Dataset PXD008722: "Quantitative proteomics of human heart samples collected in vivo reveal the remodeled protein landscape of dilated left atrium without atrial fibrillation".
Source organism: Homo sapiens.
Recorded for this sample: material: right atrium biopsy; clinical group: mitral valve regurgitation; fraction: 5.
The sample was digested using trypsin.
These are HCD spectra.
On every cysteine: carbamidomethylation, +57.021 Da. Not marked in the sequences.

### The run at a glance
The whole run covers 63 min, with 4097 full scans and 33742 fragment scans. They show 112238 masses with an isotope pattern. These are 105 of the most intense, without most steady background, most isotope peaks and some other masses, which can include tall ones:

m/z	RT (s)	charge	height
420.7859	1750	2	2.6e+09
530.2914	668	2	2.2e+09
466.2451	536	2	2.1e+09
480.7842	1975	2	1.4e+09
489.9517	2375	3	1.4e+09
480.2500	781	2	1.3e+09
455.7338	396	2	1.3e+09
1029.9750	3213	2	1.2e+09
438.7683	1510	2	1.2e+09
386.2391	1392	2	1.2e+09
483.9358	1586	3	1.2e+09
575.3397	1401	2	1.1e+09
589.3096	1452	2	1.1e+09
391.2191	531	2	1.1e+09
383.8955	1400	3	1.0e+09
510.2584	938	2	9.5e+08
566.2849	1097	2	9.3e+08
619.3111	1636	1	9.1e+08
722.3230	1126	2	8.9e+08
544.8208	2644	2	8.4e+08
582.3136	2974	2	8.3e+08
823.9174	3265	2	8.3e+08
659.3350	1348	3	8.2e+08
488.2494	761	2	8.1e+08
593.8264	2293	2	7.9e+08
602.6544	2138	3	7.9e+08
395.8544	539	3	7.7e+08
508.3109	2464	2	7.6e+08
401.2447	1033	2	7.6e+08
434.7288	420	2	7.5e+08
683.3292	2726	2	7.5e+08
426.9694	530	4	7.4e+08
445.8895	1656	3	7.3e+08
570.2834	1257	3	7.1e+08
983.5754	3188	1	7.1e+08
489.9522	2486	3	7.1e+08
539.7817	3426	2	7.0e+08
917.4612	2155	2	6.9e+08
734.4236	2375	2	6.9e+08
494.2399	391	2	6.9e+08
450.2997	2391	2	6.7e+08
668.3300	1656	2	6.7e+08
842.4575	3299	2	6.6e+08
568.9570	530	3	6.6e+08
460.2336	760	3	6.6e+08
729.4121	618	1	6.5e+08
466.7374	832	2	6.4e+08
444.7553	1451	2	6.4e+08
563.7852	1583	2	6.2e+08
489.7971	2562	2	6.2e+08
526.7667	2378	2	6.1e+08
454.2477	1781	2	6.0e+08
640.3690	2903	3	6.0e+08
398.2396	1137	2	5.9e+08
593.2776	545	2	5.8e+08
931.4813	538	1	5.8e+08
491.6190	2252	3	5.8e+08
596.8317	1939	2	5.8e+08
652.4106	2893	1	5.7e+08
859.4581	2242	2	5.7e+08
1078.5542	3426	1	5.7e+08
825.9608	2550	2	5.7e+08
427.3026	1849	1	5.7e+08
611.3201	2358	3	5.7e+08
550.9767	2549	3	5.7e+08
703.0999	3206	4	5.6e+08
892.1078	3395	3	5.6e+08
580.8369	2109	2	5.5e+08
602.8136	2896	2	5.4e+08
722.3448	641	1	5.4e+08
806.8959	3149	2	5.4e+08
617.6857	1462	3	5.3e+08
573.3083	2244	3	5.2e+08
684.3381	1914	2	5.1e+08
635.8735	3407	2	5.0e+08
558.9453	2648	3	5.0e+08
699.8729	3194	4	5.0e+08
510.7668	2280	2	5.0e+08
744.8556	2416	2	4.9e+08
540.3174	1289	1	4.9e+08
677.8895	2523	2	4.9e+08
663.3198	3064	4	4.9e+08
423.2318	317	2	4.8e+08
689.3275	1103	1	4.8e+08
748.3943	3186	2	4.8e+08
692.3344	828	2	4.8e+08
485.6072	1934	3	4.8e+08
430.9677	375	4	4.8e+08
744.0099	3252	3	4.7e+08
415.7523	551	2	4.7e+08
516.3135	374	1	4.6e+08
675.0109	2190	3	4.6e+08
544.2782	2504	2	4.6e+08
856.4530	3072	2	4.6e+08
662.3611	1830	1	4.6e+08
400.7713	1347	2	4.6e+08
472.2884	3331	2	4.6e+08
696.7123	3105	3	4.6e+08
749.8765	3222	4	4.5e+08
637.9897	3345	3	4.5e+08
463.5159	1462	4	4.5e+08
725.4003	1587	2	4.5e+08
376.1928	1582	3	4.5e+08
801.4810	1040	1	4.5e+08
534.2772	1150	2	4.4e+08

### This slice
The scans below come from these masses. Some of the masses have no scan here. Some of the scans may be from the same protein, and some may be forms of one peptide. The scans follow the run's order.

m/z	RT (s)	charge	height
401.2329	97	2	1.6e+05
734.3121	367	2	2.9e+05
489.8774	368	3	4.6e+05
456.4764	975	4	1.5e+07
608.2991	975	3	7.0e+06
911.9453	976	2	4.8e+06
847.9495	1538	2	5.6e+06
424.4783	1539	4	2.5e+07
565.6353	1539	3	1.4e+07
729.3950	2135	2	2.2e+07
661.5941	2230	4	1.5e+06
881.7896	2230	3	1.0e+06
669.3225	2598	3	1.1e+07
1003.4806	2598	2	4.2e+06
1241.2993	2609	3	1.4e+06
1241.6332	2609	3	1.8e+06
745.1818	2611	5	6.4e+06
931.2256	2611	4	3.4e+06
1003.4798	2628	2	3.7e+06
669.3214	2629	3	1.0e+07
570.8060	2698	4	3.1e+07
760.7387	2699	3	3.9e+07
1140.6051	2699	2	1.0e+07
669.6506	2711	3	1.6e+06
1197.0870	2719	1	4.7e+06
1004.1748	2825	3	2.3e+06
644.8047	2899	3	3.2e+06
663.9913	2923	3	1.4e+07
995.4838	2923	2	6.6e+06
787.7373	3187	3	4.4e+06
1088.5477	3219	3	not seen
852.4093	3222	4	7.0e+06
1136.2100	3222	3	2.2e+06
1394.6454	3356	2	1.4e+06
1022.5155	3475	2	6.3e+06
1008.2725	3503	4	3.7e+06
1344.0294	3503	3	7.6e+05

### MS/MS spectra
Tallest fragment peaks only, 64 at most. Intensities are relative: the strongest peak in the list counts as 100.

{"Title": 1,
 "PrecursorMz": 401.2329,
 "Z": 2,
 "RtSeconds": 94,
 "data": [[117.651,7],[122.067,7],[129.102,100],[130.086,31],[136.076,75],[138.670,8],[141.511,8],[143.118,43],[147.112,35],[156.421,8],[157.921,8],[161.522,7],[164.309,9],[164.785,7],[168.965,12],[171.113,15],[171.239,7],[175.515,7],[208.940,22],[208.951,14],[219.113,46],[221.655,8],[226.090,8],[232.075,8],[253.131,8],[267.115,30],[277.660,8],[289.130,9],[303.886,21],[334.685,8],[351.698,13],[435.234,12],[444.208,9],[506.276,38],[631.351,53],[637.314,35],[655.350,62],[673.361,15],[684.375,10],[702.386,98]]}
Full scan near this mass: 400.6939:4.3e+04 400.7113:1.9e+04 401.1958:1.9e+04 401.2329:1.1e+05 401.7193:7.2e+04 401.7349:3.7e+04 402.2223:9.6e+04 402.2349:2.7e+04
Peak labels: -
Top hit: unknown

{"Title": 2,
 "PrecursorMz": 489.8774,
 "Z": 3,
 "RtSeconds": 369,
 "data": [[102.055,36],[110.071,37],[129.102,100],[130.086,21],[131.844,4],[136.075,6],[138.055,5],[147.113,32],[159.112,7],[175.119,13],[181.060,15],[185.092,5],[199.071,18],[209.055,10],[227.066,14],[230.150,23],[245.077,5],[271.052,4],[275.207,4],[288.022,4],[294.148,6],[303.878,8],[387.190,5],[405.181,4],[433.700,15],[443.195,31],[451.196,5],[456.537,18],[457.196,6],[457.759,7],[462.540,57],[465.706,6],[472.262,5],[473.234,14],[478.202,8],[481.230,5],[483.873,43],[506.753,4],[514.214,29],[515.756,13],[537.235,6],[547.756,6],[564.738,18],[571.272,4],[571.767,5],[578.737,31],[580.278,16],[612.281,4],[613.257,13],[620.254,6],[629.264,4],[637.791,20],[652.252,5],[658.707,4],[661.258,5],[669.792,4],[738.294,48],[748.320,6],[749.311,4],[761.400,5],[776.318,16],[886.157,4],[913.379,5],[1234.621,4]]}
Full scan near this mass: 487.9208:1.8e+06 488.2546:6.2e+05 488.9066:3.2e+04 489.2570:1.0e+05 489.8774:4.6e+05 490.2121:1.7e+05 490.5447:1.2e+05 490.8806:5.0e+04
Peak labels: 147.11 y1 +K | 294.15 y2 +M(ox) | 537.24 y4 +NE | 547.76 y8 2+ | 612.28 y9 2+ +E | 669.79 y10 2+ +D | 245.08 b2 +ED | 661.26 b10 2+ | 129.10 y1-H2O | 130.09 y1-NH3 | 230.15 y2-CH4SO | 405.18 y3-H2O | 473.23 y4-CH4SO | 515.76 y8-CH4SO 2+ | 580.28 y9-CH4SO 2+ | 637.79 y10-CH4SO 2+ | 227.07 b2-H2O | 613.26 b5-H2O | 776.32 b6-H2O | 913.38 b7-H2O | 457.20 b7-H2O 2+ | 514.21 b8-H2O 2+ | 578.74 b9-H2O 2+ | 652.25 b10-H2O 2+ | 102.06 a1 | 483.87 p-H2O 3+ | 571.27 int RYHN | 110.07 imm(H) | 136.08 imm(Y)
Top hit: EDETRYHNEM(ox)K
Match probability: 99%
Protein: Transcription factor A, mitochondrial (TFAM, Q00059)

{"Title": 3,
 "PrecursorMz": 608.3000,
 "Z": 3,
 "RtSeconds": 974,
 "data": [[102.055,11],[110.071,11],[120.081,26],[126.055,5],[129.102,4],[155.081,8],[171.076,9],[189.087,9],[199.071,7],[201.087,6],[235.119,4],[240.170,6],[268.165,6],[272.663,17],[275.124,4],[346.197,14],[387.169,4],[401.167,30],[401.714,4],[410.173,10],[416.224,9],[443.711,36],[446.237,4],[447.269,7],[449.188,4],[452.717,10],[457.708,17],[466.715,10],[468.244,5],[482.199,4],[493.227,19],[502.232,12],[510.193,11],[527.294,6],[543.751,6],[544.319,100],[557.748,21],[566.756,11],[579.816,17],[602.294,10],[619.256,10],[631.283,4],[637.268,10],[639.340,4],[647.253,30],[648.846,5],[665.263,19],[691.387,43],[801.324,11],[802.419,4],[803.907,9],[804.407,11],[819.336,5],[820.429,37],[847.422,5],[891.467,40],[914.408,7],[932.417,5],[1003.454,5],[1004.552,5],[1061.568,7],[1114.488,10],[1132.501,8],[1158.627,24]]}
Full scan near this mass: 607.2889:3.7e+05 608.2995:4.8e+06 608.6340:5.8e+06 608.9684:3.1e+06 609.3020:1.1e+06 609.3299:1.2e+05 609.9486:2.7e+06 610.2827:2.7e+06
Peak labels: 447.27 y4 | 544.32 y5 +P | 272.66 y5 2+ | 691.39 y6 +F | 346.20 y6 2+ | 820.43 y7 +E | 891.47 y8 +A | 446.24 y8 2+ | 1004.55 y9 +I | 1061.57 y10 +G | 1158.63 y11 +P | 579.82 y11 2+ | 803.91 y15 2+ | 847.42 y16 2+ +S | 665.26 b6 | 819.34 b8 +PG | 410.17 b8 2+ | 932.42 b9 +I | 466.72 b9 2+ | 1003.45 b10 +A | 502.23 b10 2+ | 1132.50 b11 +E | 566.76 b11 2+ | 129.10 y1-H2O | 527.29 y5-NH3 | 802.42 y7-H2O | 401.71 y7-H2O 2+ | 639.34 y12-H2O 2+ | 199.07 b2-H2O | 510.19 b5-H2O | 647.25 b6-H2O | 801.32 b8-H2O | 401.17 b8-H2O 2+ | 914.41 b9-H2O | 457.71 b9-H2O 2+ | 493.23 b10-H2O 2+ | 1114.49 b11-H2O | 557.75 b11-H2O 2+ | 631.28 b12-H2O 2+ | 102.06 a1 | 189.09 a2 | 637.27 a6 | 602.29 p-H2O 3+ | 155.08 int PG | 201.09 int AE | 235.12 int HP | 268.17 int PGI | 275.12 int HH | 449.19 int SSHH | 468.24 int PGIAE | 110.07 imm(H) | 120.08 imm(F) | 804.41 y15 2+ iso1
Top hit: ESSSHHPGIAEFPSRGK
Match probability: 99%
Protein: Fibrinogen alpha chain (FGA, P02671)

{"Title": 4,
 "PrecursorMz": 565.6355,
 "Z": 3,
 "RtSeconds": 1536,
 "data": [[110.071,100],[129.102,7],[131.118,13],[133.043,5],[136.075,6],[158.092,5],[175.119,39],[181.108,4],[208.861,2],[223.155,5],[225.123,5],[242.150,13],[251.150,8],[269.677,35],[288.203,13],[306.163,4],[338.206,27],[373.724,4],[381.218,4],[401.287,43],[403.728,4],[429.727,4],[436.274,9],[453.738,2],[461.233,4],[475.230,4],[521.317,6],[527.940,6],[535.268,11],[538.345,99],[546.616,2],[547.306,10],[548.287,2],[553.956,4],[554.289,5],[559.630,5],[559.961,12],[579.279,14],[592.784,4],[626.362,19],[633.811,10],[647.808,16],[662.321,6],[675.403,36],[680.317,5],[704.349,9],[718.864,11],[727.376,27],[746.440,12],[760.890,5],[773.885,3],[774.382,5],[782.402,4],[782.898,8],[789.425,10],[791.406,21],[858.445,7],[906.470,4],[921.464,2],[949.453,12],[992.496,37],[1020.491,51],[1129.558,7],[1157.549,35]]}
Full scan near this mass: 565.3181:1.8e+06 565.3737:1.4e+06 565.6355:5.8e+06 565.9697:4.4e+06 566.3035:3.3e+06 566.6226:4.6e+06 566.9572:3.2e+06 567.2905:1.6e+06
Peak labels: 175.12 y1 +R | 288.20 y2 +I | 401.29 y3 +L | 538.35 y4 +H | 269.68 y4 2+ | 675.40 y5 +H | 338.21 y5 2+ | 746.44 y6 +A | 373.72 y6 2+ | 906.47 y7 +C | 453.74 y7 2+ | 535.27 y8 2+ +Y | 592.78 y9 2+ +D | 727.38 y11 2+ +LR | 791.41 y12 2+ +Q | 527.94 y12 3+ | 242.15 b2 +LQ | 626.36 b5 +LRD | 789.43 b6 +Y | 949.45 b7 +C | 475.23 b7 2+ | 1020.49 b8 +A | 1157.55 b9 +H | 579.28 b9 2+ | 647.81 b10 2+ +H | 704.35 b11 2+ +L | 760.89 b12 2+ +I | 158.09 y1-NH3 | 521.32 y4-NH3 | 662.32 y10-NH3 2+ | 718.86 y11-NH3 2+ | 782.40 y12-H2O 2+ | 782.90 y12-NH3 2+ | 225.12 b2-NH3 | 921.46 a7 | 992.50 a8 | 1129.56 a9 | 559.63 p-H2O 3+ | 559.96 p-NH3 3+ | 223.16 int HL-CO | 251.15 int HL | 110.07 imm(H) | 133.04 imm(C(cam)) | 136.08 imm(Y)
Top hit: LQLRDYCAHHLIR
Match probability: 99%
Protein: NADH dehydrogenase [ubiquinone] 1 beta subcomplex subunit 7 (NDUFB7, P17568)

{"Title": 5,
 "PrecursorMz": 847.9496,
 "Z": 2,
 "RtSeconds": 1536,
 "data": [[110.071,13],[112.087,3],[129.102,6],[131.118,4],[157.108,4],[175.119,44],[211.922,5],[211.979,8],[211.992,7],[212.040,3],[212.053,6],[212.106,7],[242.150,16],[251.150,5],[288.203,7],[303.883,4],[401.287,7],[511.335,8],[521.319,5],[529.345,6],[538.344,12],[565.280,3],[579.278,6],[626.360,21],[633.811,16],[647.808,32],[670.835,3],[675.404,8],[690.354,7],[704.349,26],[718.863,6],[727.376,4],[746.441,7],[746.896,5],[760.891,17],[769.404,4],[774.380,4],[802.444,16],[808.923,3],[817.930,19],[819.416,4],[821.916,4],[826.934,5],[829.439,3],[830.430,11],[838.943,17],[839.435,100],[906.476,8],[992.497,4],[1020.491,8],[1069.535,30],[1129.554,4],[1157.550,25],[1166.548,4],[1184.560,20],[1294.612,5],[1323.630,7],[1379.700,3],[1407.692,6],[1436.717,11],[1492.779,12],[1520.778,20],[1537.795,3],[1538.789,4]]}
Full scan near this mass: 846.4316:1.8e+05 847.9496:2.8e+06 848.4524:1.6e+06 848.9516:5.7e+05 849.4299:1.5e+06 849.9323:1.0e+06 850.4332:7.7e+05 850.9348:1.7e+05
Same neutral mass as scan 4, in a different charge state and at about the same time. The peaks in common include that scan's y1, y2, y3, y4, y5, y6, y7 and y11 2+.
Peak labels: 175.12 y1 +R | 288.20 y2 +I | 401.29 y3 +L | 538.34 y4 +H | 675.40 y5 +H | 746.44 y6 +A | 906.48 y7 +C | 1069.54 y8 +Y | 1184.56 y9 +D | 670.84 y10 2+ +R | 727.38 y11 2+ +L | 242.15 b2 +LQ | 511.34 b4 +LR | 626.36 b5 +D | 1020.49 b8 +YCA | 1157.55 b9 +H | 579.28 b9 2+ | 1294.61 b10 +H | 647.81 b10 2+ | 1407.69 b11 +L | 704.35 b11 2+ | 1520.78 b12 +I | 760.89 b12 2+ | 157.11 y1-H2O | 521.32 y4-NH3 | 1166.55 y9-H2O | 1323.63 y10-NH3 | 1436.72 y11-NH3 | 718.86 y11-NH3 2+ | 992.50 a8 | 1129.55 a9 | 1379.70 a11 | 1492.78 a12 | 838.94 p-H2O 2+ | 839.44 p-NH3 2+ | 251.15 int HL | 110.07 imm(H) | 112.09 imm(R-NH3)
Top hit: LQLRDYCAHHLIR
Match probability: 99%
Protein: NADH dehydrogenase [ubiquinone] 1 beta subcomplex subunit 7 (NDUFB7, P17568)

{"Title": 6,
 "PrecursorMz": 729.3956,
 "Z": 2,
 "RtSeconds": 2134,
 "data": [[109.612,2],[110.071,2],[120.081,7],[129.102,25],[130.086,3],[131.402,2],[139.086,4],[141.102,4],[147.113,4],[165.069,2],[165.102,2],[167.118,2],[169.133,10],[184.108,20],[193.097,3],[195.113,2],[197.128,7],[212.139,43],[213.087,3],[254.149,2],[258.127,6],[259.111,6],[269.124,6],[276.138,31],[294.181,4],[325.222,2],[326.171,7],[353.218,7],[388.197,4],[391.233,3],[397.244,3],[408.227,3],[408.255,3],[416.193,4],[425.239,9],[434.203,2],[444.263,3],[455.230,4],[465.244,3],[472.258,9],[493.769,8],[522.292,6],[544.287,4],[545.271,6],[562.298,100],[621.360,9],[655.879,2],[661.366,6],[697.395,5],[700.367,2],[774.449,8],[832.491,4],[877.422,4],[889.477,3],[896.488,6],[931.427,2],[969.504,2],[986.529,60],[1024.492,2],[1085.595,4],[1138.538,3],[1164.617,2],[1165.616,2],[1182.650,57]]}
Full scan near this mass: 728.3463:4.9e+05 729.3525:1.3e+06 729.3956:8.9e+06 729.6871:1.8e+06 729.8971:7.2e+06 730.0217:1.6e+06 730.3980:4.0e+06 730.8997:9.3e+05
Peak labels: 147.11 y1 +K | 294.18 y2 +F | 408.23 y3 +N | 465.24 y4 +G | 562.30 y5 +P | 661.37 y6 +V | 774.45 y7 +L | 889.48 y8 +D | 986.53 y9 +P | 493.77 y9 2+ | 1085.60 y10 +V | 1182.65 y11 +P | 655.88 y12 2+ +K | 276.14 b2 +M(ox)K | 472.26 b4 +PV | 896.49 b8 | 1164.62 b11 +PGN | 129.10 y1-H2O | 130.09 y1-NH3 | 545.27 y5-NH3 | 969.50 y9-NH3 | 1165.62 y11-NH3 | 212.14 b2-CH4SO | 258.13 b2-H2O | 259.11 b2-NH3 | 455.23 b4-NH3 | 832.49 b8-CH4SO | 444.26 a4 | 697.40 p-CH4SO 2+ | 169.13 int PV-CO | 197.13 int PV | 213.09 int PD | 254.15 int VPG | 269.12 int PGN | 325.22 int KPV | 326.17 int PDL | 416.19 int PGNF | 425.24 int VPDL | 522.29 int PVPDL | 621.36 int PVPDLV | 120.08 imm(F)
Top hit: M(ox)KPVPDLVPGNFK
Match probability: 99%
Protein: Fibrinogen alpha chain (FGA, P02671)

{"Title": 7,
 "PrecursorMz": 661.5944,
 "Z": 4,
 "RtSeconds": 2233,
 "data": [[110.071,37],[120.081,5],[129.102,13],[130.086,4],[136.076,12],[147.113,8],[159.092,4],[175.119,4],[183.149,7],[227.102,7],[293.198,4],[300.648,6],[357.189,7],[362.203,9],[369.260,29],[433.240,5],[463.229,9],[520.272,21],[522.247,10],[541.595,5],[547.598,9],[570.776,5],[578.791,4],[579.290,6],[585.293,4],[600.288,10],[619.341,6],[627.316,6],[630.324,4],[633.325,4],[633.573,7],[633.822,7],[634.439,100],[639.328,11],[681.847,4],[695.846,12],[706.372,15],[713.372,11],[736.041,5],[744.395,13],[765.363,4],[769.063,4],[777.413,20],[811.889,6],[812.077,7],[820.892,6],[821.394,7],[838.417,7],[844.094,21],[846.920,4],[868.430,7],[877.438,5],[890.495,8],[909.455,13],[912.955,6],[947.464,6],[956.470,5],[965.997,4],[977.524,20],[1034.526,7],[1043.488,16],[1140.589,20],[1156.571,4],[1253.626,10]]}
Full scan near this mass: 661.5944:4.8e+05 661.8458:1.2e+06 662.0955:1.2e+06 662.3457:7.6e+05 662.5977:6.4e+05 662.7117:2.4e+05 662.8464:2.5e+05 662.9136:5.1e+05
Peak labels: 147.11 y1 +K | 362.20 y3 +SQ | 433.24 y4 +A | 520.27 y5 +S | 619.34 y6 +V | 706.37 y7 +S | 777.41 y8 +A | 890.50 y9 +I | 977.52 y10 +S | 1140.59 y11 +Y | 639.33 y12 2+ +H | 744.40 y14 2+ +PL | 909.46 y17 2+ +SQD | 966.00 y18 2+ +I | 1034.53 y19 2+ +H | 844.09 y23 3+ | 633.33 y23 4+ | 713.37 b6 | 357.19 b6 2+ | 1156.57 b10 | 578.79 b10 2+ | 1253.63 b11 +P | 627.32 b11 2+ | 877.44 b15 2+ | 585.29 b15 3+ | 129.10 y1-H2O | 130.09 y1-NH3 | 630.32 y12-H2O 2+ | 868.43 b15-H2O 2+ | 183.15 a2 | 227.10 int PE | 463.23 int PEVH | 600.29 int PEVHH | 110.07 imm(H) | 136.08 imm(Y) | 579.29 b10 2+ iso1 | 633.57 y23 4+ iso1 | 633.82 y23 4+ iso2
Top hit: IPEVHHISQDPLHYSIASVSASQK
Match probability: 99%
Protein: D-glutamate cyclase, mitochondrial (DGLUCY, Q7Z3D6)

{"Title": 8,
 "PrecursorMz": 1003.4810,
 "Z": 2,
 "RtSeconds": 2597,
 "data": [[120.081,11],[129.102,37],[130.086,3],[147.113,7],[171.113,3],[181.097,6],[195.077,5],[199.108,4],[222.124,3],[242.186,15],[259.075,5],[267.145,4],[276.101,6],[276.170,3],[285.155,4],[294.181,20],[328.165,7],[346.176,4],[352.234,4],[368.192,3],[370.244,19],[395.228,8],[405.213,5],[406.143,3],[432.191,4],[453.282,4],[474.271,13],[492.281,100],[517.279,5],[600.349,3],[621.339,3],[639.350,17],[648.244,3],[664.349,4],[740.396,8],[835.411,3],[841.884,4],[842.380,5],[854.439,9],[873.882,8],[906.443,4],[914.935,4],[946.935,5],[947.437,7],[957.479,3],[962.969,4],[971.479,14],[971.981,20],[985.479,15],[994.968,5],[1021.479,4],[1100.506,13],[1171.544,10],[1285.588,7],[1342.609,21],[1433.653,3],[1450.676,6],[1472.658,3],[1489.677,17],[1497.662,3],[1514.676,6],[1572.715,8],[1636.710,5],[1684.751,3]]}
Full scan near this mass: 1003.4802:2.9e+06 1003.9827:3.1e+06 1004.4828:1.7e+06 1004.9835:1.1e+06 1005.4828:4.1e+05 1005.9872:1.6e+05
Peak labels: 147.11 y1 +K | 294.18 y2 +F | 395.23 y3 +T | 492.28 y4 +P | 639.35 y5 +F | 740.40 y6 +T | 854.44 y7 +N | 985.48 y8 +M | 1100.51 y9 +D | 1171.54 y10 +A | 1285.59 y11 +N | 1342.61 y12 +G | 1489.68 y13 +F | 1636.71 y14 +M(ox) | 946.94 y16 2+ +KQ | 242.19 b2 +LK | 370.24 b3 +Q | 517.28 b4 +M(ox) | 664.35 b5 +F | 835.41 b7 +GN | 906.44 b8 +A | 1021.48 b9 +D | 1514.68 b13 | 129.10 y1-H2O | 130.09 y1-NH3 | 276.17 y2-H2O | 474.27 y4-H2O | 621.34 y5-H2O | 1472.66 y13-NH3 | 1572.72 y14-CH4SO | 873.88 y15-H2O 2+ | 914.94 y16-CH4SO 2+ | 352.23 b3-H2O | 453.28 b4-CH4SO | 600.35 b5-CH4SO | 957.48 b9-CH4SO | 1450.68 b13-CH4SO | 971.48 p-CH4SO 2+ | 994.97 p-NH3 2+ | 171.11 int PT-CO | 181.10 int PT-H2O | 199.11 int PT | 276.10 int QM(ox) | 328.17 int TFP-H2O | 346.18 int TFP | 120.08 imm(F) | 947.44 y16 2+ iso1 | 971.98 p-CH4SO 2+ iso1
Top hit: LKQM(ox)FGNADMNTFPTFK
Match probability: 99%
Protein: ATP synthase peripheral stalk subunit F6, mitochondrial (ATP5PF, P18859)

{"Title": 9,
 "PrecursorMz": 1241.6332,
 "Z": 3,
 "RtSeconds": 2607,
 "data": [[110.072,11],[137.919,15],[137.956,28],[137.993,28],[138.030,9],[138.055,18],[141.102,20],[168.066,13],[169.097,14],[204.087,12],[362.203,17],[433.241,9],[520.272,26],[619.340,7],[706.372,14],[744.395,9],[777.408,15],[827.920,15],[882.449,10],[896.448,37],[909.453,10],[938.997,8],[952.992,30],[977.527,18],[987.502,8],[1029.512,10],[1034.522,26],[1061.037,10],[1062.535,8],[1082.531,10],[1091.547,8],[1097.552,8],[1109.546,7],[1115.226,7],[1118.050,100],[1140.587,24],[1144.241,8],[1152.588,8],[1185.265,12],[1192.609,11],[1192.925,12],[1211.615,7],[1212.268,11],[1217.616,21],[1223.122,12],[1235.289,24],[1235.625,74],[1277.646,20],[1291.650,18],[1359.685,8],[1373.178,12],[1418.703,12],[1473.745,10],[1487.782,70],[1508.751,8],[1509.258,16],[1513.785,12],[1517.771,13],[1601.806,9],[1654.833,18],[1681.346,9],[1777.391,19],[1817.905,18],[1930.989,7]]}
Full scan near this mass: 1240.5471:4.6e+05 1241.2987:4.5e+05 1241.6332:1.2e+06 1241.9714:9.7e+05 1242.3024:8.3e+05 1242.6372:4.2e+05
Peak labels: 362.20 y3 +SQK | 433.24 y4 +A | 520.27 y5 +S | 619.34 y6 +V | 706.37 y7 +S | 777.41 y8 +A | 977.53 y10 +SI | 1140.59 y11 +Y | 1277.65 y12 +H | 1487.78 y14 +PL | 744.40 y14 2+ | 1817.91 y17 +SQD | 909.45 y17 2+ | 1930.99 y18 +I | 1034.52 y19 2+ +H | 1152.59 y21 2+ +VH | 1777.39 y32 2+ | 1185.27 y32 3+ | 1217.62 y33 3+ +P | 169.10 b2 +AP | 1192.61 b11 | 1418.70 b13 +PE | 1517.77 b14 +V | 1654.83 b15 +H | 827.92 b15 2+ | 896.45 b16 2+ +H | 952.99 b17 2+ +I | 1118.05 b20 2+ +SQD | 1223.12 b22 2+ +PL | 1291.65 b23 2+ +H | 1373.18 b24 2+ +Y | 1508.75 b27 2+ +SIA | 1601.81 b29 2+ +SV | 987.50 b18-H2O 2+ | 1109.55 b20-NH3 2+ | 141.10 a2 | 1235.29 p-H2O 3+ | 1235.63 p-NH3 3+ | 110.07 imm(H) | 1509.26 b27 2+ iso1
Top hit: APPGCLTPERIPEVHHISQDPLHYSIASVSASQK at M+1
Match probability: 99%
Protein: D-glutamate cyclase, mitochondrial (DGLUCY, Q7Z3D6)

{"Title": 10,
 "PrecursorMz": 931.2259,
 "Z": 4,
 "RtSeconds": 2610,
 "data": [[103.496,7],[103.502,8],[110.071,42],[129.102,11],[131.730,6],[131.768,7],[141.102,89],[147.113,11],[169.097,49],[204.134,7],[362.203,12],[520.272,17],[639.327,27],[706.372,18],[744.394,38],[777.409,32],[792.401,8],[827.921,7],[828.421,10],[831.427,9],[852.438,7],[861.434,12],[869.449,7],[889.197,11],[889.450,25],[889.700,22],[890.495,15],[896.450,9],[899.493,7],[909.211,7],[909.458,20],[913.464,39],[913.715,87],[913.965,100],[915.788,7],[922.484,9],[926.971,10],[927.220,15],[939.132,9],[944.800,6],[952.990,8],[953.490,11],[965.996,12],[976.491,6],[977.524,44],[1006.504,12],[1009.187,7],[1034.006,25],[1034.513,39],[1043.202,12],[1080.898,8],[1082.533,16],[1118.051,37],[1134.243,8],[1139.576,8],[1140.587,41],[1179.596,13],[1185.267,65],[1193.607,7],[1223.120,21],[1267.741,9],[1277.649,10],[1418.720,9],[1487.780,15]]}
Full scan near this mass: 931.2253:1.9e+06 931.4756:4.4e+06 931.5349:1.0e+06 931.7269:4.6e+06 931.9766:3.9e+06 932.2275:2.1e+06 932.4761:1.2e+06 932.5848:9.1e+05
Relative to scan 7, this peptide measures about 1078.53 Da heavier. Recurring here: scan 7's y8, y9, y10, y11, y12 2+, y14 2+, y17 2+ and y18 2+. Moved by the same mass, divided by the ion's charge: that scan's b6 2+ to 896.45 (b16 2+ here), b10 2+ to 1118.05 (b20 2+ here), b15 3+ to 944.80 (b25 3+ here).
Peak labels: 147.11 y1 +K | 362.20 y3 +SQ | 520.27 y5 +SA | 706.37 y7 +SV | 777.41 y8 +A | 890.50 y9 +I | 977.52 y10 +S | 1140.59 y11 +Y | 1277.65 y12 +H | 639.33 y12 2+ | 1487.78 y14 +PL | 744.39 y14 2+ | 909.46 y17 2+ +SQD | 966.00 y18 2+ +I | 1009.19 y27 3+ | 1185.27 y32 3+ | 889.20 y32 4+ | 913.46 y33 4+ +P | 169.10 b2 +AP | 1418.72 b13 | 827.92 b15 2+ +VH | 896.45 b16 2+ +H | 952.99 b17 2+ +I | 1118.05 b20 2+ +SQD | 1223.12 b22 2+ +PL | 861.43 b23 3+ +H | 915.79 b24 3+ +Y | 944.80 b25 3+ +S | 129.10 y1-H2O | 141.10 a2 | 926.97 p-NH3 4+ | 110.07 imm(H) | 828.42 b15 2+ iso1 | 889.45 y32 4+ iso1 | 889.70 y32 4+ iso2 | 913.72 y33 4+ iso1 | 913.97 y33 4+ iso2 | 927.22 p-NH3 4+ iso1 | 953.49 b17 2+ iso1
Top hit: APPGCLTPERIPEVHHISQDPLHYSIASVSASQK
Match probability: 90%
Protein: D-glutamate cyclase, mitochondrial (DGLUCY, Q7Z3D6)

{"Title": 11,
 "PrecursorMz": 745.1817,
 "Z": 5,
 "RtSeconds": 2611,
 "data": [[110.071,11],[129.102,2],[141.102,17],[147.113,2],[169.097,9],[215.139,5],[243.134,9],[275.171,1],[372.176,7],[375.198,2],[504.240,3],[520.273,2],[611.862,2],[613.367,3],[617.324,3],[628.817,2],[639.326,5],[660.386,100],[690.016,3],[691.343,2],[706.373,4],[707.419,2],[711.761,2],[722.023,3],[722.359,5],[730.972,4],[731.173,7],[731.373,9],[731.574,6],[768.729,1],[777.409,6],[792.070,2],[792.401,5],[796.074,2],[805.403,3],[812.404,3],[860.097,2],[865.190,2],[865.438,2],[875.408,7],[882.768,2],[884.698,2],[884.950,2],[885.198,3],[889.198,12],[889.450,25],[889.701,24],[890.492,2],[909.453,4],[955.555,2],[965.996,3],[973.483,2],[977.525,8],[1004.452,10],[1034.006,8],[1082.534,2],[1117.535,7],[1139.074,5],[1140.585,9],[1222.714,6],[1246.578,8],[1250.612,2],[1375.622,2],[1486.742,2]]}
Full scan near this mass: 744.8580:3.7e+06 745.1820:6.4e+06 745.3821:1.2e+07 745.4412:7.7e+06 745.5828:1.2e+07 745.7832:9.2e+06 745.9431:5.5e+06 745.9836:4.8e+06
The same neutral mass as scan 10, at another charge and at about the same time. Shared peaks include scan 10's y7, y8, y9, y10, y11, y12 2+, y17 2+ and y18 2+.
Peak labels: 147.11 y1 +K | 275.17 y2 +Q | 520.27 y5 +SAS | 706.37 y7 +SV | 777.41 y8 +A | 890.49 y9 +I | 977.53 y10 +S | 1140.59 y11 +Y | 639.33 y12 2+ +H | 909.45 y17 2+ | 966.00 y18 2+ +I | 690.02 y19 3+ +H | 768.73 y21 3+ +VH | 730.97 y33 5+ | 169.10 b2 +AP | 129.10 y1-H2O | 141.10 a2 | 110.07 imm(H) | 731.17 y33 5+ iso1 | 731.37 y33 5+ iso2 | 731.57 y33 5+ iso3
Top hit: APPGCLTPERIPEVHHISQDPLHYSIASVSASQK
Match probability: 90%
Protein: D-glutamate cyclase, mitochondrial (DGLUCY, Q7Z3D6)
Further peaks fit a co-eluting peptide: IEELEEEIEAER, 2+, precursor 744.86. Ions: 243.13 b2 | 372.18 b3 | 375.20 y3 | 504.24 y4 | 617.32 y5 | 875.41 y7 | 1004.45 y8 | 1117.54 y9 | 1246.58 y10 | 1375.62 y11

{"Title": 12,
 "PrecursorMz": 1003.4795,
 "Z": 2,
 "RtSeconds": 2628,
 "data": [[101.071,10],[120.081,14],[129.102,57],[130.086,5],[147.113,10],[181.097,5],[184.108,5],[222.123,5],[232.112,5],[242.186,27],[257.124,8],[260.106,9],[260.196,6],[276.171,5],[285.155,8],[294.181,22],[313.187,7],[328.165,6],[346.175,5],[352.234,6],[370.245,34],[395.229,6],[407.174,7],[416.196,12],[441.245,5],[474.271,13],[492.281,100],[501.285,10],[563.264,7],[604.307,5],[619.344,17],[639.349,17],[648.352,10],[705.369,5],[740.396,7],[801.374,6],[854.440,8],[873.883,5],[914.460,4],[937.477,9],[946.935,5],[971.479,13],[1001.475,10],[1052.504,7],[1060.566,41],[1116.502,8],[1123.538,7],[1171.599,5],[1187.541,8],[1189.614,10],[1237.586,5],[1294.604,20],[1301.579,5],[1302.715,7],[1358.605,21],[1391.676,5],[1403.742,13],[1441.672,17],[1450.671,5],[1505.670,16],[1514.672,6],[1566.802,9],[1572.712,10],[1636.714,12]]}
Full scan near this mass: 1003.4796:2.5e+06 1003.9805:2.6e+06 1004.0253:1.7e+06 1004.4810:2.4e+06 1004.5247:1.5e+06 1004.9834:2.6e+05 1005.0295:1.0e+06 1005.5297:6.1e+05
The same precursor as scan 8. A modification may sit on another residue here, which would move the fragments between the two sites. Shared peaks include scan 8's y2, y3, y4, y5, y6, y7, y14 and y16 2+.
Peak labels: 147.11 y1 +K | 294.18 y2 +F | 395.23 y3 +T | 492.28 y4 +P | 639.35 y5 +F | 740.40 y6 +T | 854.44 y7 +N | 1001.48 y8 +M(ox) | 1116.50 y9 +D | 1187.54 y10 +A | 1301.58 y11 +N | 1358.61 y12 +G | 1505.67 y13 +F | 1636.71 y14 +M | 946.94 y16 2+ +KQ | 242.19 b2 +LK | 370.25 b3 +Q | 501.29 b4 +M | 648.35 b5 +F | 705.37 b6 +G | 1514.67 b13 | 129.10 y1-H2O | 130.09 y1-NH3 | 276.17 y2-H2O | 474.27 y4-H2O | 937.48 y8-CH4SO | 1052.50 y9-CH4SO | 1123.54 y10-CH4SO | 1237.59 y11-CH4SO | 1294.60 y12-CH4SO | 1441.67 y13-CH4SO | 1572.71 y14-CH4SO | 873.88 y15-H2O 2+ | 352.23 b3-H2O | 1450.67 b13-CH4SO | 971.48 p-CH4SO 2+ | 232.11 int QM-CO | 260.11 int QM | 328.17 int TFP-H2O | 346.18 int TFP | 407.17 int QMF | 101.07 imm(Q) | 120.08 imm(F)
Top hit: LKQMFGNADM(ox)NTFPTFK
Match probability: 99%
Protein: ATP synthase peripheral stalk subunit F6, mitochondrial (ATP5PF, P18859)
Further peaks fit a co-eluting peptide: ALQQYTLEPSEKPFDLK, 2+, precursor 1004.03. Ions: 260.20 y2 | 313.19 b3 | 441.25 b4 | 604.31 b5 | 619.34 y5 | 1060.57 y9 | 1189.61 y10 | 1403.74 y12 | 1566.80 y13

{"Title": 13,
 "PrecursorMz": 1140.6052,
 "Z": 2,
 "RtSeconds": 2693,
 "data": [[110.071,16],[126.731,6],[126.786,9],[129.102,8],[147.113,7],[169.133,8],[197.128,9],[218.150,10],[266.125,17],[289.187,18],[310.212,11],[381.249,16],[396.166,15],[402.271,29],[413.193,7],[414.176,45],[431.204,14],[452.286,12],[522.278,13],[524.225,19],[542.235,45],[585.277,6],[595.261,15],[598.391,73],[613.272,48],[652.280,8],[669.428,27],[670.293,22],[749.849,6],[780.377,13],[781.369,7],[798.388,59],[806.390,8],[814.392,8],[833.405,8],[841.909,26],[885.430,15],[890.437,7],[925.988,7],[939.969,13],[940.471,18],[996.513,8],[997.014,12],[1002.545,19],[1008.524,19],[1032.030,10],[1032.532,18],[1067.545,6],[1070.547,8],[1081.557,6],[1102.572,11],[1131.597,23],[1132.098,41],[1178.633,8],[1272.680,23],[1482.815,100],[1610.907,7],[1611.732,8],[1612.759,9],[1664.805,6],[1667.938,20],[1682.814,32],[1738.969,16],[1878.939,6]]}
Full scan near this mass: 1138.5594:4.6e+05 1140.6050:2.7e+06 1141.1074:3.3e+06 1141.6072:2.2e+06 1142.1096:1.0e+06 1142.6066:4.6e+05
Peak labels: 147.11 y1 +K | 218.15 y2 +A | 289.19 y3 +A | 402.27 y4 +L | 598.39 y6 +PV | 669.43 y7 +A | 1102.57 y10 +CCI | 1272.68 y12 +GL | 1482.82 y14 +PI | 1610.91 y15 +K | 1667.94 y16 +G | 1738.97 y17 +A | 1002.55 y19 2+ +HQ | 414.18 b3 +EFH | 542.24 b4 +Q | 613.27 b5 +A | 670.29 b6 +G | 798.39 b7 +K | 1008.52 b9 +PI | 1178.63 b11 +GL | 749.85 b13 2+ +CC | 806.39 b14 2+ +I | 1682.81 b15 +A | 841.91 b15 2+ | 890.44 b16 2+ +P | 1878.94 b17 +V | 939.97 b17 2+ | 996.51 b18 2+ +L | 1032.03 b19 2+ +A | 1067.55 b20 2+ +A | 129.10 y1-H2O | 396.17 b3-H2O | 524.23 b4-H2O | 595.26 b5-H2O | 652.28 b6-H2O | 780.38 b7-H2O | 1664.81 b15-H2O | 585.28 a5 | 1131.60 p-H2O 2+ | 1132.10 p-NH3 2+ | 169.13 int PV-CO | 197.13 int PV | 266.13 int HQ | 310.21 int PVL | 381.25 int PIGL | 413.19 int FHQ | 452.29 int PVLAA | 110.07 imm(H) | 940.47 b17 2+ iso1 | 997.01 b18 2+ iso1 | 1032.53 b19 2+ iso1
Top hit: EFHQAGKPIGLCCIAPVLAAK
Match probability: 99%
Protein: Glutamine amidotransferase-like class 1 domain-containing protein 3, mitochondrial (GATD3, P0DPI2)

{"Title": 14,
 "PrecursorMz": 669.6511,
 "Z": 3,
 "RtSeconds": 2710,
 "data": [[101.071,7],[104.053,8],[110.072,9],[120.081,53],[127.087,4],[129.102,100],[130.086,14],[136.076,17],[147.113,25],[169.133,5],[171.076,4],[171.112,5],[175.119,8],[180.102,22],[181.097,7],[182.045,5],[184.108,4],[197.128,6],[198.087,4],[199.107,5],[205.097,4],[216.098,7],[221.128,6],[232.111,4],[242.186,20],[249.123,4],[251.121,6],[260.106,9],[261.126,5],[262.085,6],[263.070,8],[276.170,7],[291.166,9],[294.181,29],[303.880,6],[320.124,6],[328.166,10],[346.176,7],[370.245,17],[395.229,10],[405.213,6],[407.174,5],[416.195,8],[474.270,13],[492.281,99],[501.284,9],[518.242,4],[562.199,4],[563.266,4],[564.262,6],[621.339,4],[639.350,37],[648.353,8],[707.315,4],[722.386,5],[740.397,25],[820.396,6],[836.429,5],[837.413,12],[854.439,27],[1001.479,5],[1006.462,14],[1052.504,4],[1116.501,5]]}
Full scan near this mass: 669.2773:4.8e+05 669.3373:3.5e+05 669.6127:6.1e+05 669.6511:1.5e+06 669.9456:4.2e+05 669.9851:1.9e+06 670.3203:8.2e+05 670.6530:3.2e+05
Against scan 8, this peptide measures about 0.98 Da heavier. Recurring here: that scan's b3, y1, y2, y3, y4, y5, y6 and y7.
Peak labels: 147.11 y1 +K | 294.18 y2 +F | 395.23 y3 +T | 492.28 y4 +P | 639.35 y5 +F | 740.40 y6 +T | 854.44 y7 +N | 1001.48 y8 +M(ox) | 1116.50 y9 +D | 242.19 b2 +LK | 370.25 b3 +Q | 501.28 b4 +M | 648.35 b5 +F | 820.40 b7 +GN(deam) | 1006.46 b9 +AD | 129.10 y1-H2O | 130.09 y1-NH3 | 276.17 y2-H2O | 474.27 y4-H2O | 621.34 y5-H2O | 722.39 y6-H2O | 836.43 y7-H2O | 837.41 y7-NH3 | 1052.50 y9-CH4SO | 171.11 int PT-CO | 181.10 int PT-H2O | 198.09 int NT-H2O | 199.11 int PT | 205.10 int FG | 216.10 int NT | 221.13 int TF-CO | 232.11 int QM-CO | 249.12 int TF | 260.11 int QM | 262.09 int M(ox)N | 263.07 int DM(ox) | 320.12 int FGN(deam) | 328.17 int TFP-H2O | 346.18 int TFP | 407.17 int QMF | 101.07 imm(Q) | 104.05 imm(M) | 120.08 imm(F)
Top hit: LKQMFGN(deam)ADM(ox)NTFPTFK
Match probability: 98%
Protein: ATP synthase peripheral stalk subunit F6, mitochondrial (ATP5PF, P18859)

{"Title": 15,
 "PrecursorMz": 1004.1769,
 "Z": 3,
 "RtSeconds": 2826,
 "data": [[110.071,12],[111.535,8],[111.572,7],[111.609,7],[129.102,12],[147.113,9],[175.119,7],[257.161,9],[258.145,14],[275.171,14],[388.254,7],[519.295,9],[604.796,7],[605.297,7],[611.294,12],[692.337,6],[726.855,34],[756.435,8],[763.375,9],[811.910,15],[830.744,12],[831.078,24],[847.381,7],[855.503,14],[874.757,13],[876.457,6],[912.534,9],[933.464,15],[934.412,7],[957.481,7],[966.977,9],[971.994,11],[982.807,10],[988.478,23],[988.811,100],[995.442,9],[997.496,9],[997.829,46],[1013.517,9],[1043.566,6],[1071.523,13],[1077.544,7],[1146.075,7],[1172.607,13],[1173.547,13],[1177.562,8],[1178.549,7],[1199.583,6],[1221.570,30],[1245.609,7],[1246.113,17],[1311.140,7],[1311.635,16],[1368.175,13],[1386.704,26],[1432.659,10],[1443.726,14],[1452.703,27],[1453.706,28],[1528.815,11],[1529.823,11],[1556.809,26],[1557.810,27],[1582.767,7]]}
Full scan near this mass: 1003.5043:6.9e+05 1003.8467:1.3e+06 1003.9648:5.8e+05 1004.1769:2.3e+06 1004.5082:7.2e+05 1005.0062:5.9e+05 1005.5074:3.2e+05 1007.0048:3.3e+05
Peak labels: 147.11 y1 +K | 275.17 y2 +Q | 388.25 y3 +I | 519.30 y4 +M | 957.48 y8 | 1071.52 y9 +N | 604.80 y10 2+ +H | 1452.70 y12 +PF | 726.86 y12 2+ | 811.91 y14 2+ +GL | 756.44 b8 | 855.50 b9 +V | 912.53 b10 +G | 1043.57 b11 +M | 1172.61 b12 +E | 1386.70 b14 +VD | 1443.73 b15 +G | 1556.81 b16 +L | 1245.61 b24 2+ | 1311.14 b25 2+ +M | 129.10 y1-H2O | 257.16 y2-H2O | 258.15 y2-NH3 | 1368.18 y26-H2O 2+ | 1528.82 a16 | 997.50 p-H2O 3+ | 997.83 p-NH3 3+ | 110.07 imm(H) | 605.30 y10 2+ iso1 | 1246.11 b24 2+ iso1 | 1311.64 b25 2+ iso1 | 1453.71 y12 iso1 | 1529.82 a16 iso1 | 1557.81 b16 iso1
Top hit: VRSGVSGIVGMEVDGLPFHNTHAEMIQK at M+2
Match probability: 99%
Protein: D-glutamate cyclase, mitochondrial (DGLUCY, Q7Z3D6)

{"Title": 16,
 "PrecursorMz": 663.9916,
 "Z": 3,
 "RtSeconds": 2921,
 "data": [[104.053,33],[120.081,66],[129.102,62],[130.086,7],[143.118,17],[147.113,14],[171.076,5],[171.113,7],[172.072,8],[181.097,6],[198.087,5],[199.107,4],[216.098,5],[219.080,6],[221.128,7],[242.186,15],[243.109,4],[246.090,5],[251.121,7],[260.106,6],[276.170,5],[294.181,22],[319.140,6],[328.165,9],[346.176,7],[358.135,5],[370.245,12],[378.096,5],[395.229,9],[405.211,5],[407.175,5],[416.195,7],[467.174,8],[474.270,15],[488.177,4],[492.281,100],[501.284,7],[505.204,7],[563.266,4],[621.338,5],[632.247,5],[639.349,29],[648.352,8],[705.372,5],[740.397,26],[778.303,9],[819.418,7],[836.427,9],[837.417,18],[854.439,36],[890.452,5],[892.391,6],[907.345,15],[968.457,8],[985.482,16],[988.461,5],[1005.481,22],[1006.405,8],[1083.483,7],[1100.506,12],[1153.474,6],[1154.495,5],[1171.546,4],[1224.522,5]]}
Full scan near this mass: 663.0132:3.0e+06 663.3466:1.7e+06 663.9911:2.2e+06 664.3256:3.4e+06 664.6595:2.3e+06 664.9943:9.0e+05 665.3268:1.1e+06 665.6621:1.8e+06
Against scan 12, the neutral mass is about 15.99 Da lighter. The peaks in common include that scan's b6, y1, y2, y3, y4, y5, y6 and y7. Shifted by that mass: scan 12's y8 to 985.48, y9 to 1100.51, y10 to 1171.55.
Peak labels: 147.11 y1 +K | 294.18 y2 +F | 395.23 y3 +T | 492.28 y4 +P | 639.35 y5 +F | 740.40 y6 +T | 854.44 y7 +N | 985.48 y8 +M | 1100.51 y9 +D | 1171.55 y10 +A | 242.19 b2 +LK | 370.25 b3 +Q | 501.28 b4 +M | 648.35 b5 +F | 705.37 b6 +G | 819.42 b7 +N | 890.45 b8 +A | 1005.48 b9 +D | 129.10 y1-H2O | 130.09 y1-NH3 | 276.17 y2-H2O | 474.27 y4-H2O | 621.34 y5-H2O | 836.43 y7-H2O | 837.42 y7-NH3 | 968.46 y8-NH3 | 1083.48 y9-NH3 | 988.46 b9-NH3 | 171.11 int PT-CO | 172.07 int GN | 181.10 int PT-H2O | 198.09 int NT-H2O | 199.11 int PT | 216.10 int NT | 243.11 int GNA | 246.09 int MN | 260.11 int QM | 319.14 int FGN | 328.17 int TFP-H2O | 346.18 int TFP | 358.14 int GNAD | 407.18 int QMF | 104.05 imm(M) | 120.08 imm(F)
Top hit: LKQMFGNADMNTFPTFK
Match probability: 99%
Protein: ATP synthase peripheral stalk subunit F6, mitochondrial (ATP5PF, P18859)

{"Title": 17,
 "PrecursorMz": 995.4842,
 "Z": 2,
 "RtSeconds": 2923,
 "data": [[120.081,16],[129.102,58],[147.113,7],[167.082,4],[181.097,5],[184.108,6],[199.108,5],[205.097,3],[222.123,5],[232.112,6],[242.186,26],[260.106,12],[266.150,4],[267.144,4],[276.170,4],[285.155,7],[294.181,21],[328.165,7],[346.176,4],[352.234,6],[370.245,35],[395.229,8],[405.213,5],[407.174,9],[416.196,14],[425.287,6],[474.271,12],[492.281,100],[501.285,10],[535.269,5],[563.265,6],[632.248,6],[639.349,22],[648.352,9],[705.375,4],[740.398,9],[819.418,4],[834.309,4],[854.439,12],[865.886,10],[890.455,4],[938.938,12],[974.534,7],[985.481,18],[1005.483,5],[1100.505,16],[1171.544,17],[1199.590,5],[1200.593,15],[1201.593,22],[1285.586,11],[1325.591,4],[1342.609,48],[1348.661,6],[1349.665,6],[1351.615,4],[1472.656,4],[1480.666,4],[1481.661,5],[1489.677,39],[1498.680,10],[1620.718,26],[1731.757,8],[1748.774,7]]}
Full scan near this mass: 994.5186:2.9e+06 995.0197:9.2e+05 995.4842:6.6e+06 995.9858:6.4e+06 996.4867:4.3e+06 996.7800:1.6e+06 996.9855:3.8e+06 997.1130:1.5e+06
The same neutral mass as scan 16, in a different charge state and at about the same time. The peaks in common include that scan's y3, y4, y5, y6, y7, y8, y9 and y10.
Peak labels: 147.11 y1 +K | 294.18 y2 +F | 395.23 y3 +T | 492.28 y4 +P | 639.35 y5 +F | 740.40 y6 +T | 854.44 y7 +N | 985.48 y8 +M | 1100.51 y9 +D | 1171.54 y10 +A | 1285.59 y11 +N | 1342.61 y12 +G | 1489.68 y13 +F | 1620.72 y14 +M | 1748.77 y15 +Q | 938.94 y16 2+ +K | 242.19 b2 +LK | 370.25 b3 +Q | 501.29 b4 +M | 648.35 b5 +F | 705.38 b6 +G | 819.42 b7 +N | 890.46 b8 +A | 1005.48 b9 +D | 1351.62 b12 +MNT | 1498.68 b13 +F | 129.10 y1-H2O | 276.17 y2-H2O | 474.27 y4-H2O | 1325.59 y12-NH3 | 1472.66 y13-NH3 | 1731.76 y15-NH3 | 865.89 y15-H2O 2+ | 352.23 b3-H2O | 1480.67 b13-H2O | 1481.66 b13-NH3 | 181.10 int PT-H2O | 199.11 int PT | 205.10 int FG | 232.11 int QM-CO | 260.11 int QM | 328.17 int TFP-H2O | 346.18 int TFP | 407.17 int QMF | 535.27 int KQMF | 120.08 imm(F)
Top hit: LKQMFGNADMNTFPTFK
Match probability: 99%
Protein: ATP synthase peripheral stalk subunit F6, mitochondrial (ATP5PF, P18859)

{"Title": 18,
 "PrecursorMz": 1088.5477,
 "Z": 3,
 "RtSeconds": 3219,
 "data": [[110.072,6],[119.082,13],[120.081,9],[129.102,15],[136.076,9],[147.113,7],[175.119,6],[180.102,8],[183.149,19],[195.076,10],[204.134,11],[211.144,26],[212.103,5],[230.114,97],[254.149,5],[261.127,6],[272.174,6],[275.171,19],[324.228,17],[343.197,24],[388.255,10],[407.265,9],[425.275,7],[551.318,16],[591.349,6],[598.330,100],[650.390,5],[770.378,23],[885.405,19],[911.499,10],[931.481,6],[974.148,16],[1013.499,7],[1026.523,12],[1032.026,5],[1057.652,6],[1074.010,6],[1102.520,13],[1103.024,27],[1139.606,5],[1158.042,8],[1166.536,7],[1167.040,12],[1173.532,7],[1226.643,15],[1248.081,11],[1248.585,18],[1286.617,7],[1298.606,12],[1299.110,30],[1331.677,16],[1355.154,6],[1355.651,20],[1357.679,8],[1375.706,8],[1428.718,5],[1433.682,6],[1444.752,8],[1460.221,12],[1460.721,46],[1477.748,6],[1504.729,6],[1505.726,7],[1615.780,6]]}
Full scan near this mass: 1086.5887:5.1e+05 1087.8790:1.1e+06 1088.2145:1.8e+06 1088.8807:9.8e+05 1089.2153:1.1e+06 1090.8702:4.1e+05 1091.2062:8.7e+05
Peak labels: 175.12 y1 +R | 272.17 y2 +P | 598.33 y5 +PQT | 770.38 y7 +GD | 885.41 y8 +N(deam) | 1013.50 y9 +K | 1173.53 y10 +C | 1286.62 y11 +L | 1433.68 y12 +F | 1504.73 y13 +A | 1074.01 y20 2+ | 1102.52 y21 2+ +G | 1248.08 y23 2+ +YQ | 1298.61 y24 2+ +T | 1355.15 y25 2+ +L | 1460.22 y27 2+ +PI | 230.11 b2 +TQ | 343.20 b3 +I | 1158.04 y22-NH3 2+ | 212.10 b2-H2O | 183.15 int IP-CO | 211.14 int IP | 324.23 int IPI | 425.28 int PILT | 120.08 imm(F) | 136.08 imm(Y) | 1103.02 y21 2+ iso1 | 1248.59 y23 2+ iso1 | 1299.11 y24 2+ iso1 | 1355.65 y25 2+ iso1 | 1460.72 y27 2+ iso1 | 1505.73 y13 iso1
Top hit: TQIPILTYQGGSVEAAQAFLCKN(deam)GDPQTPR at M+2
Match probability: 85%
Protein: D-glutamate cyclase, mitochondrial (DGLUCY, Q7Z3D6)

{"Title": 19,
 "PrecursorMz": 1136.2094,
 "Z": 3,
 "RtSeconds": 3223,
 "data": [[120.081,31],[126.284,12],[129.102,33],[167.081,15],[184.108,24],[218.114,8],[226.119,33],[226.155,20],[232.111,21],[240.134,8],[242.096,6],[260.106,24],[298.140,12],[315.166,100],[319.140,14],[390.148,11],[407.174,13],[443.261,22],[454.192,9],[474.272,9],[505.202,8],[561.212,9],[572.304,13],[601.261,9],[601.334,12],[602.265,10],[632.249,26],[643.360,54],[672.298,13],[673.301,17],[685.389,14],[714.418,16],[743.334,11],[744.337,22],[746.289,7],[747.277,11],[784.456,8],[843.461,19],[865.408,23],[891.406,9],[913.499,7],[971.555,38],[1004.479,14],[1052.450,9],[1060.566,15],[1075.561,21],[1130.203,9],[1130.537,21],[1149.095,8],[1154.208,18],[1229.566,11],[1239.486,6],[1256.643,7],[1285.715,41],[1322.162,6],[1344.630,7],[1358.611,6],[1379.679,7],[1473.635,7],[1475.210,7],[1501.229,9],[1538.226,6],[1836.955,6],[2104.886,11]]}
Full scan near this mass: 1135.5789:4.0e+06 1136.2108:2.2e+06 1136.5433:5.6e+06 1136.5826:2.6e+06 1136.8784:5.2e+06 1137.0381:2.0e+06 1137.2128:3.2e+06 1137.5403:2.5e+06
Peak labels: 218.11 y2 +QA | 315.17 y3 +P | 443.26 y4 +K | 572.30 y5 +E | 685.39 y6 +I | 784.46 y7 +V | 913.50 y8 +E | 1060.57 y9 +F | 1285.72 y11 +PK | 643.36 y11 2+ | 1075.56 y18 2+ | 1149.10 y19 2+ +F | 1256.64 y21 2+ +NT | 1322.16 y22 2+ +M | 1379.68 y23 2+ +D | 260.11 b2 +QM | 407.17 b3 +F | 298.14 y3-NH3 | 242.10 b2-H2O | 390.15 b3-NH3 | 561.21 b5-NH3 | 632.25 b6-NH3 | 746.29 b7-H2O | 747.28 b7-NH3 | 1239.49 b11-H2O | 2104.89 b18-NH3 | 1052.45 b18-H2O 2+ | 1538.23 b26-NH3 2+ | 232.11 a2 | 1130.20 p-H2O 3+ | 1130.54 p-NH3 3+ | 226.12 int PQ | 226.16 int PK | 319.14 int FGN | 474.27 int PTFK | 601.33 int PKFEV | 714.42 int PKFEVI | 120.08 imm(F)
Top hit: QMFGNADMNTFPTFKFEDPKFEVIEKPQA
Match probability: 99%
Protein: ATP synthase peripheral stalk subunit F6, mitochondrial (ATP5PF, P18859)

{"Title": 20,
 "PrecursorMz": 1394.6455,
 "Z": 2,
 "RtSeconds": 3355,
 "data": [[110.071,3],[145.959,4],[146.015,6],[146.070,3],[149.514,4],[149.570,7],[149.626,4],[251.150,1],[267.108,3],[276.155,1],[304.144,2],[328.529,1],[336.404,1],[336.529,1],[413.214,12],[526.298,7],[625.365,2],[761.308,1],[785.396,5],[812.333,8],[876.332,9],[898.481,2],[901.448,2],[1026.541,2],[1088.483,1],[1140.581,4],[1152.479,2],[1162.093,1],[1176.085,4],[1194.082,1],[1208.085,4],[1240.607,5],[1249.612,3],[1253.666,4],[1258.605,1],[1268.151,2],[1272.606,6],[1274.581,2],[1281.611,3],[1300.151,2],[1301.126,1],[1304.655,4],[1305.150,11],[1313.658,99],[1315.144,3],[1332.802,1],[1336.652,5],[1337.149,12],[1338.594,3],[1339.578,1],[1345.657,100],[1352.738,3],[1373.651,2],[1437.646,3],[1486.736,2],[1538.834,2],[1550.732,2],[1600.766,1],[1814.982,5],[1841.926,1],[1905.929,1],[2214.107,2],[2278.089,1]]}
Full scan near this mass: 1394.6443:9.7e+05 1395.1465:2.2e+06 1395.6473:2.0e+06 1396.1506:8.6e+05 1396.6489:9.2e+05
Peak labels: -
Top hit: unassigned

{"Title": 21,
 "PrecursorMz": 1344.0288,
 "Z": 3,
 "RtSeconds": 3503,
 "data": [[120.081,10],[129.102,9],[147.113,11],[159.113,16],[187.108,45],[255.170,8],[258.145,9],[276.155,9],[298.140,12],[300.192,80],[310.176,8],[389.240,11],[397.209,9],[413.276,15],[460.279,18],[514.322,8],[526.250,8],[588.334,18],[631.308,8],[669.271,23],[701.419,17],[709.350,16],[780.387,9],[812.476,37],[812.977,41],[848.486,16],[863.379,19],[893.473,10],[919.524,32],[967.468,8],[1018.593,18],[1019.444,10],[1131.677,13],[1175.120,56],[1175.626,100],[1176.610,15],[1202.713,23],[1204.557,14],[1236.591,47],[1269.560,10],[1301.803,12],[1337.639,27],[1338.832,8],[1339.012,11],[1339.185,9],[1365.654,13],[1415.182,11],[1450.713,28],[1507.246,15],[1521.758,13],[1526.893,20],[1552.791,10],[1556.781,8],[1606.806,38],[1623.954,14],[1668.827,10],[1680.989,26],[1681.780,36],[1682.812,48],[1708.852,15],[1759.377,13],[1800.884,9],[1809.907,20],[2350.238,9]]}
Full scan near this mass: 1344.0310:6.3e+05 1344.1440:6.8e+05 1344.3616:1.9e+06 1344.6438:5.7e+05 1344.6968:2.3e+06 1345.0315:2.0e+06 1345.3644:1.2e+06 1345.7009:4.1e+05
Peak labels: 147.11 y1 +K | 276.16 y2 +E | 389.24 y3 +L | 460.28 y4 +A | 588.33 y5 +Q | 701.42 y6 +L | 848.49 y7 +F | 919.52 y8 +A | 1018.59 y9 +V | 1131.68 y10 +L | 1202.71 y11 +A | 1526.89 y15 | 1623.95 y16 +P | 812.48 y16 2+ | 1175.12 y23 2+ | 1507.25 y28 2+ | 187.11 b2 +SV | 300.19 b3 +L | 413.28 b4 +I | 514.32 b5 +T | 1552.79 b14 | 129.10 y1-H2O | 258.15 y2-H2O | 1800.88 y34-NH3 2+ | 159.11 a2 | 669.27 int PPEETD | 120.08 imm(F) | 812.98 y16 2+ iso1 | 1175.63 y23 2+ iso1
Top hit: SVLITTGFPTHFNHEPPEETDGPPGAVALVAFLQALEK
Match probability: 99%
Protein: D-glutamate cyclase, mitochondrial (DGLUCY, Q7Z3D6)

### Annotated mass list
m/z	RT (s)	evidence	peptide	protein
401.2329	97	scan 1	unlabelled	-
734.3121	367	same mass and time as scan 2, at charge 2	EDETRYHNEM(ox)K	TFAM
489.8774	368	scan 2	EDETRYHNEM(ox)K	TFAM
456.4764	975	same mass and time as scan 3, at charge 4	ESSSHHPGIAEFPSRGK	FGA
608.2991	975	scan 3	ESSSHHPGIAEFPSRGK	FGA
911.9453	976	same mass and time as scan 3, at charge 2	ESSSHHPGIAEFPSRGK	FGA
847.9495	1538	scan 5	LQLRDYCAHHLIR	NDUFB7
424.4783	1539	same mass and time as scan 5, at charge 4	LQLRDYCAHHLIR	NDUFB7
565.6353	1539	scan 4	LQLRDYCAHHLIR	NDUFB7
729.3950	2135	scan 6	M(ox)KPVPDLVPGNFK	FGA
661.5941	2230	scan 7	IPEVHHISQDPLHYSIASVSASQK	DGLUCY
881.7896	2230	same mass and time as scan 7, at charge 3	IPEVHHISQDPLHYSIASVSASQK	DGLUCY
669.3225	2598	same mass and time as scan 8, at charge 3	LKQM(ox)FGNADMNTFPTFK	ATP5PF
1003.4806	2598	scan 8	LKQM(ox)FGNADMNTFPTFK	ATP5PF
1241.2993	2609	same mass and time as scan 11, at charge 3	APPGCLTPERIPEVHHISQDPLHYSIASVSASQK	DGLUCY
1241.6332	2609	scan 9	APPGCLTPERIPEVHHISQDPLHYSIASVSASQK at M+1	DGLUCY
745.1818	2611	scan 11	APPGCLTPERIPEVHHISQDPLHYSIASVSASQK	DGLUCY
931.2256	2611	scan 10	APPGCLTPERIPEVHHISQDPLHYSIASVSASQK	DGLUCY
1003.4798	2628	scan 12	LKQMFGNADM(ox)NTFPTFK	ATP5PF
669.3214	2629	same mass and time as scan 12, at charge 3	LKQMFGNADM(ox)NTFPTFK	ATP5PF
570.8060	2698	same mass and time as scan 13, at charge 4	EFHQAGKPIGLCCIAPVLAAK	GATD3
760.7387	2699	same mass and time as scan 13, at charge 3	EFHQAGKPIGLCCIAPVLAAK	GATD3
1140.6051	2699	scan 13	EFHQAGKPIGLCCIAPVLAAK	GATD3
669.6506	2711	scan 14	LKQMFGN(deam)ADM(ox)NTFPTFK	ATP5PF
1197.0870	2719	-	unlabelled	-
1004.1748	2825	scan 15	VRSGVSGIVGMEVDGLPFHNTHAEMIQK at M+2	DGLUCY
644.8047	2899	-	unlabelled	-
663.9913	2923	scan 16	LKQMFGNADMNTFPTFK	ATP5PF
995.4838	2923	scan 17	LKQMFGNADMNTFPTFK	ATP5PF
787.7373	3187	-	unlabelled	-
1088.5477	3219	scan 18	TQIPILTYQGGSVEAAQAFLCKN(deam)GDPQTPR at M+2	DGLUCY
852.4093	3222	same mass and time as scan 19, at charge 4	QMFGNADMNTFPTFKFEDPKFEVIEKPQA	ATP5PF
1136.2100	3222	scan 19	QMFGNADMNTFPTFKFEDPKFEVIEKPQA	ATP5PF
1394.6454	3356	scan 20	unlabelled	-
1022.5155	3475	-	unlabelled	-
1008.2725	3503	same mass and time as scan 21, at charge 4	SVLITTGFPTHFNHEPPEETDGPPGAVALVAFLQALEK	DGLUCY
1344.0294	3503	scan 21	SVLITTGFPTHFNHEPPEETDGPPGAVALVAFLQALEK	DGLUCY

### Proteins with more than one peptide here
- Scans 3 and 6: 2 peptides of Fibrinogen alpha chain (FGA, P02671). These scans cover residues 226-238 and 559-575 of its 866 residues.
- Scans 7, 9, 10, 11, 15, 18 and 21: 5 peptides of D-glutamate cyclase, mitochondrial (DGLUCY, Q7Z3D6). These scans cover residues 261-294, 332-369, 398-427 and 580-607 of its 616 residues.
- Scans 8, 12, 14, 16, 17 and 19: 2 peptides of ATP synthase peripheral stalk subunit F6, mitochondrial (ATP5PF, P18859). These scans cover residues 78-108 of its 108 residues.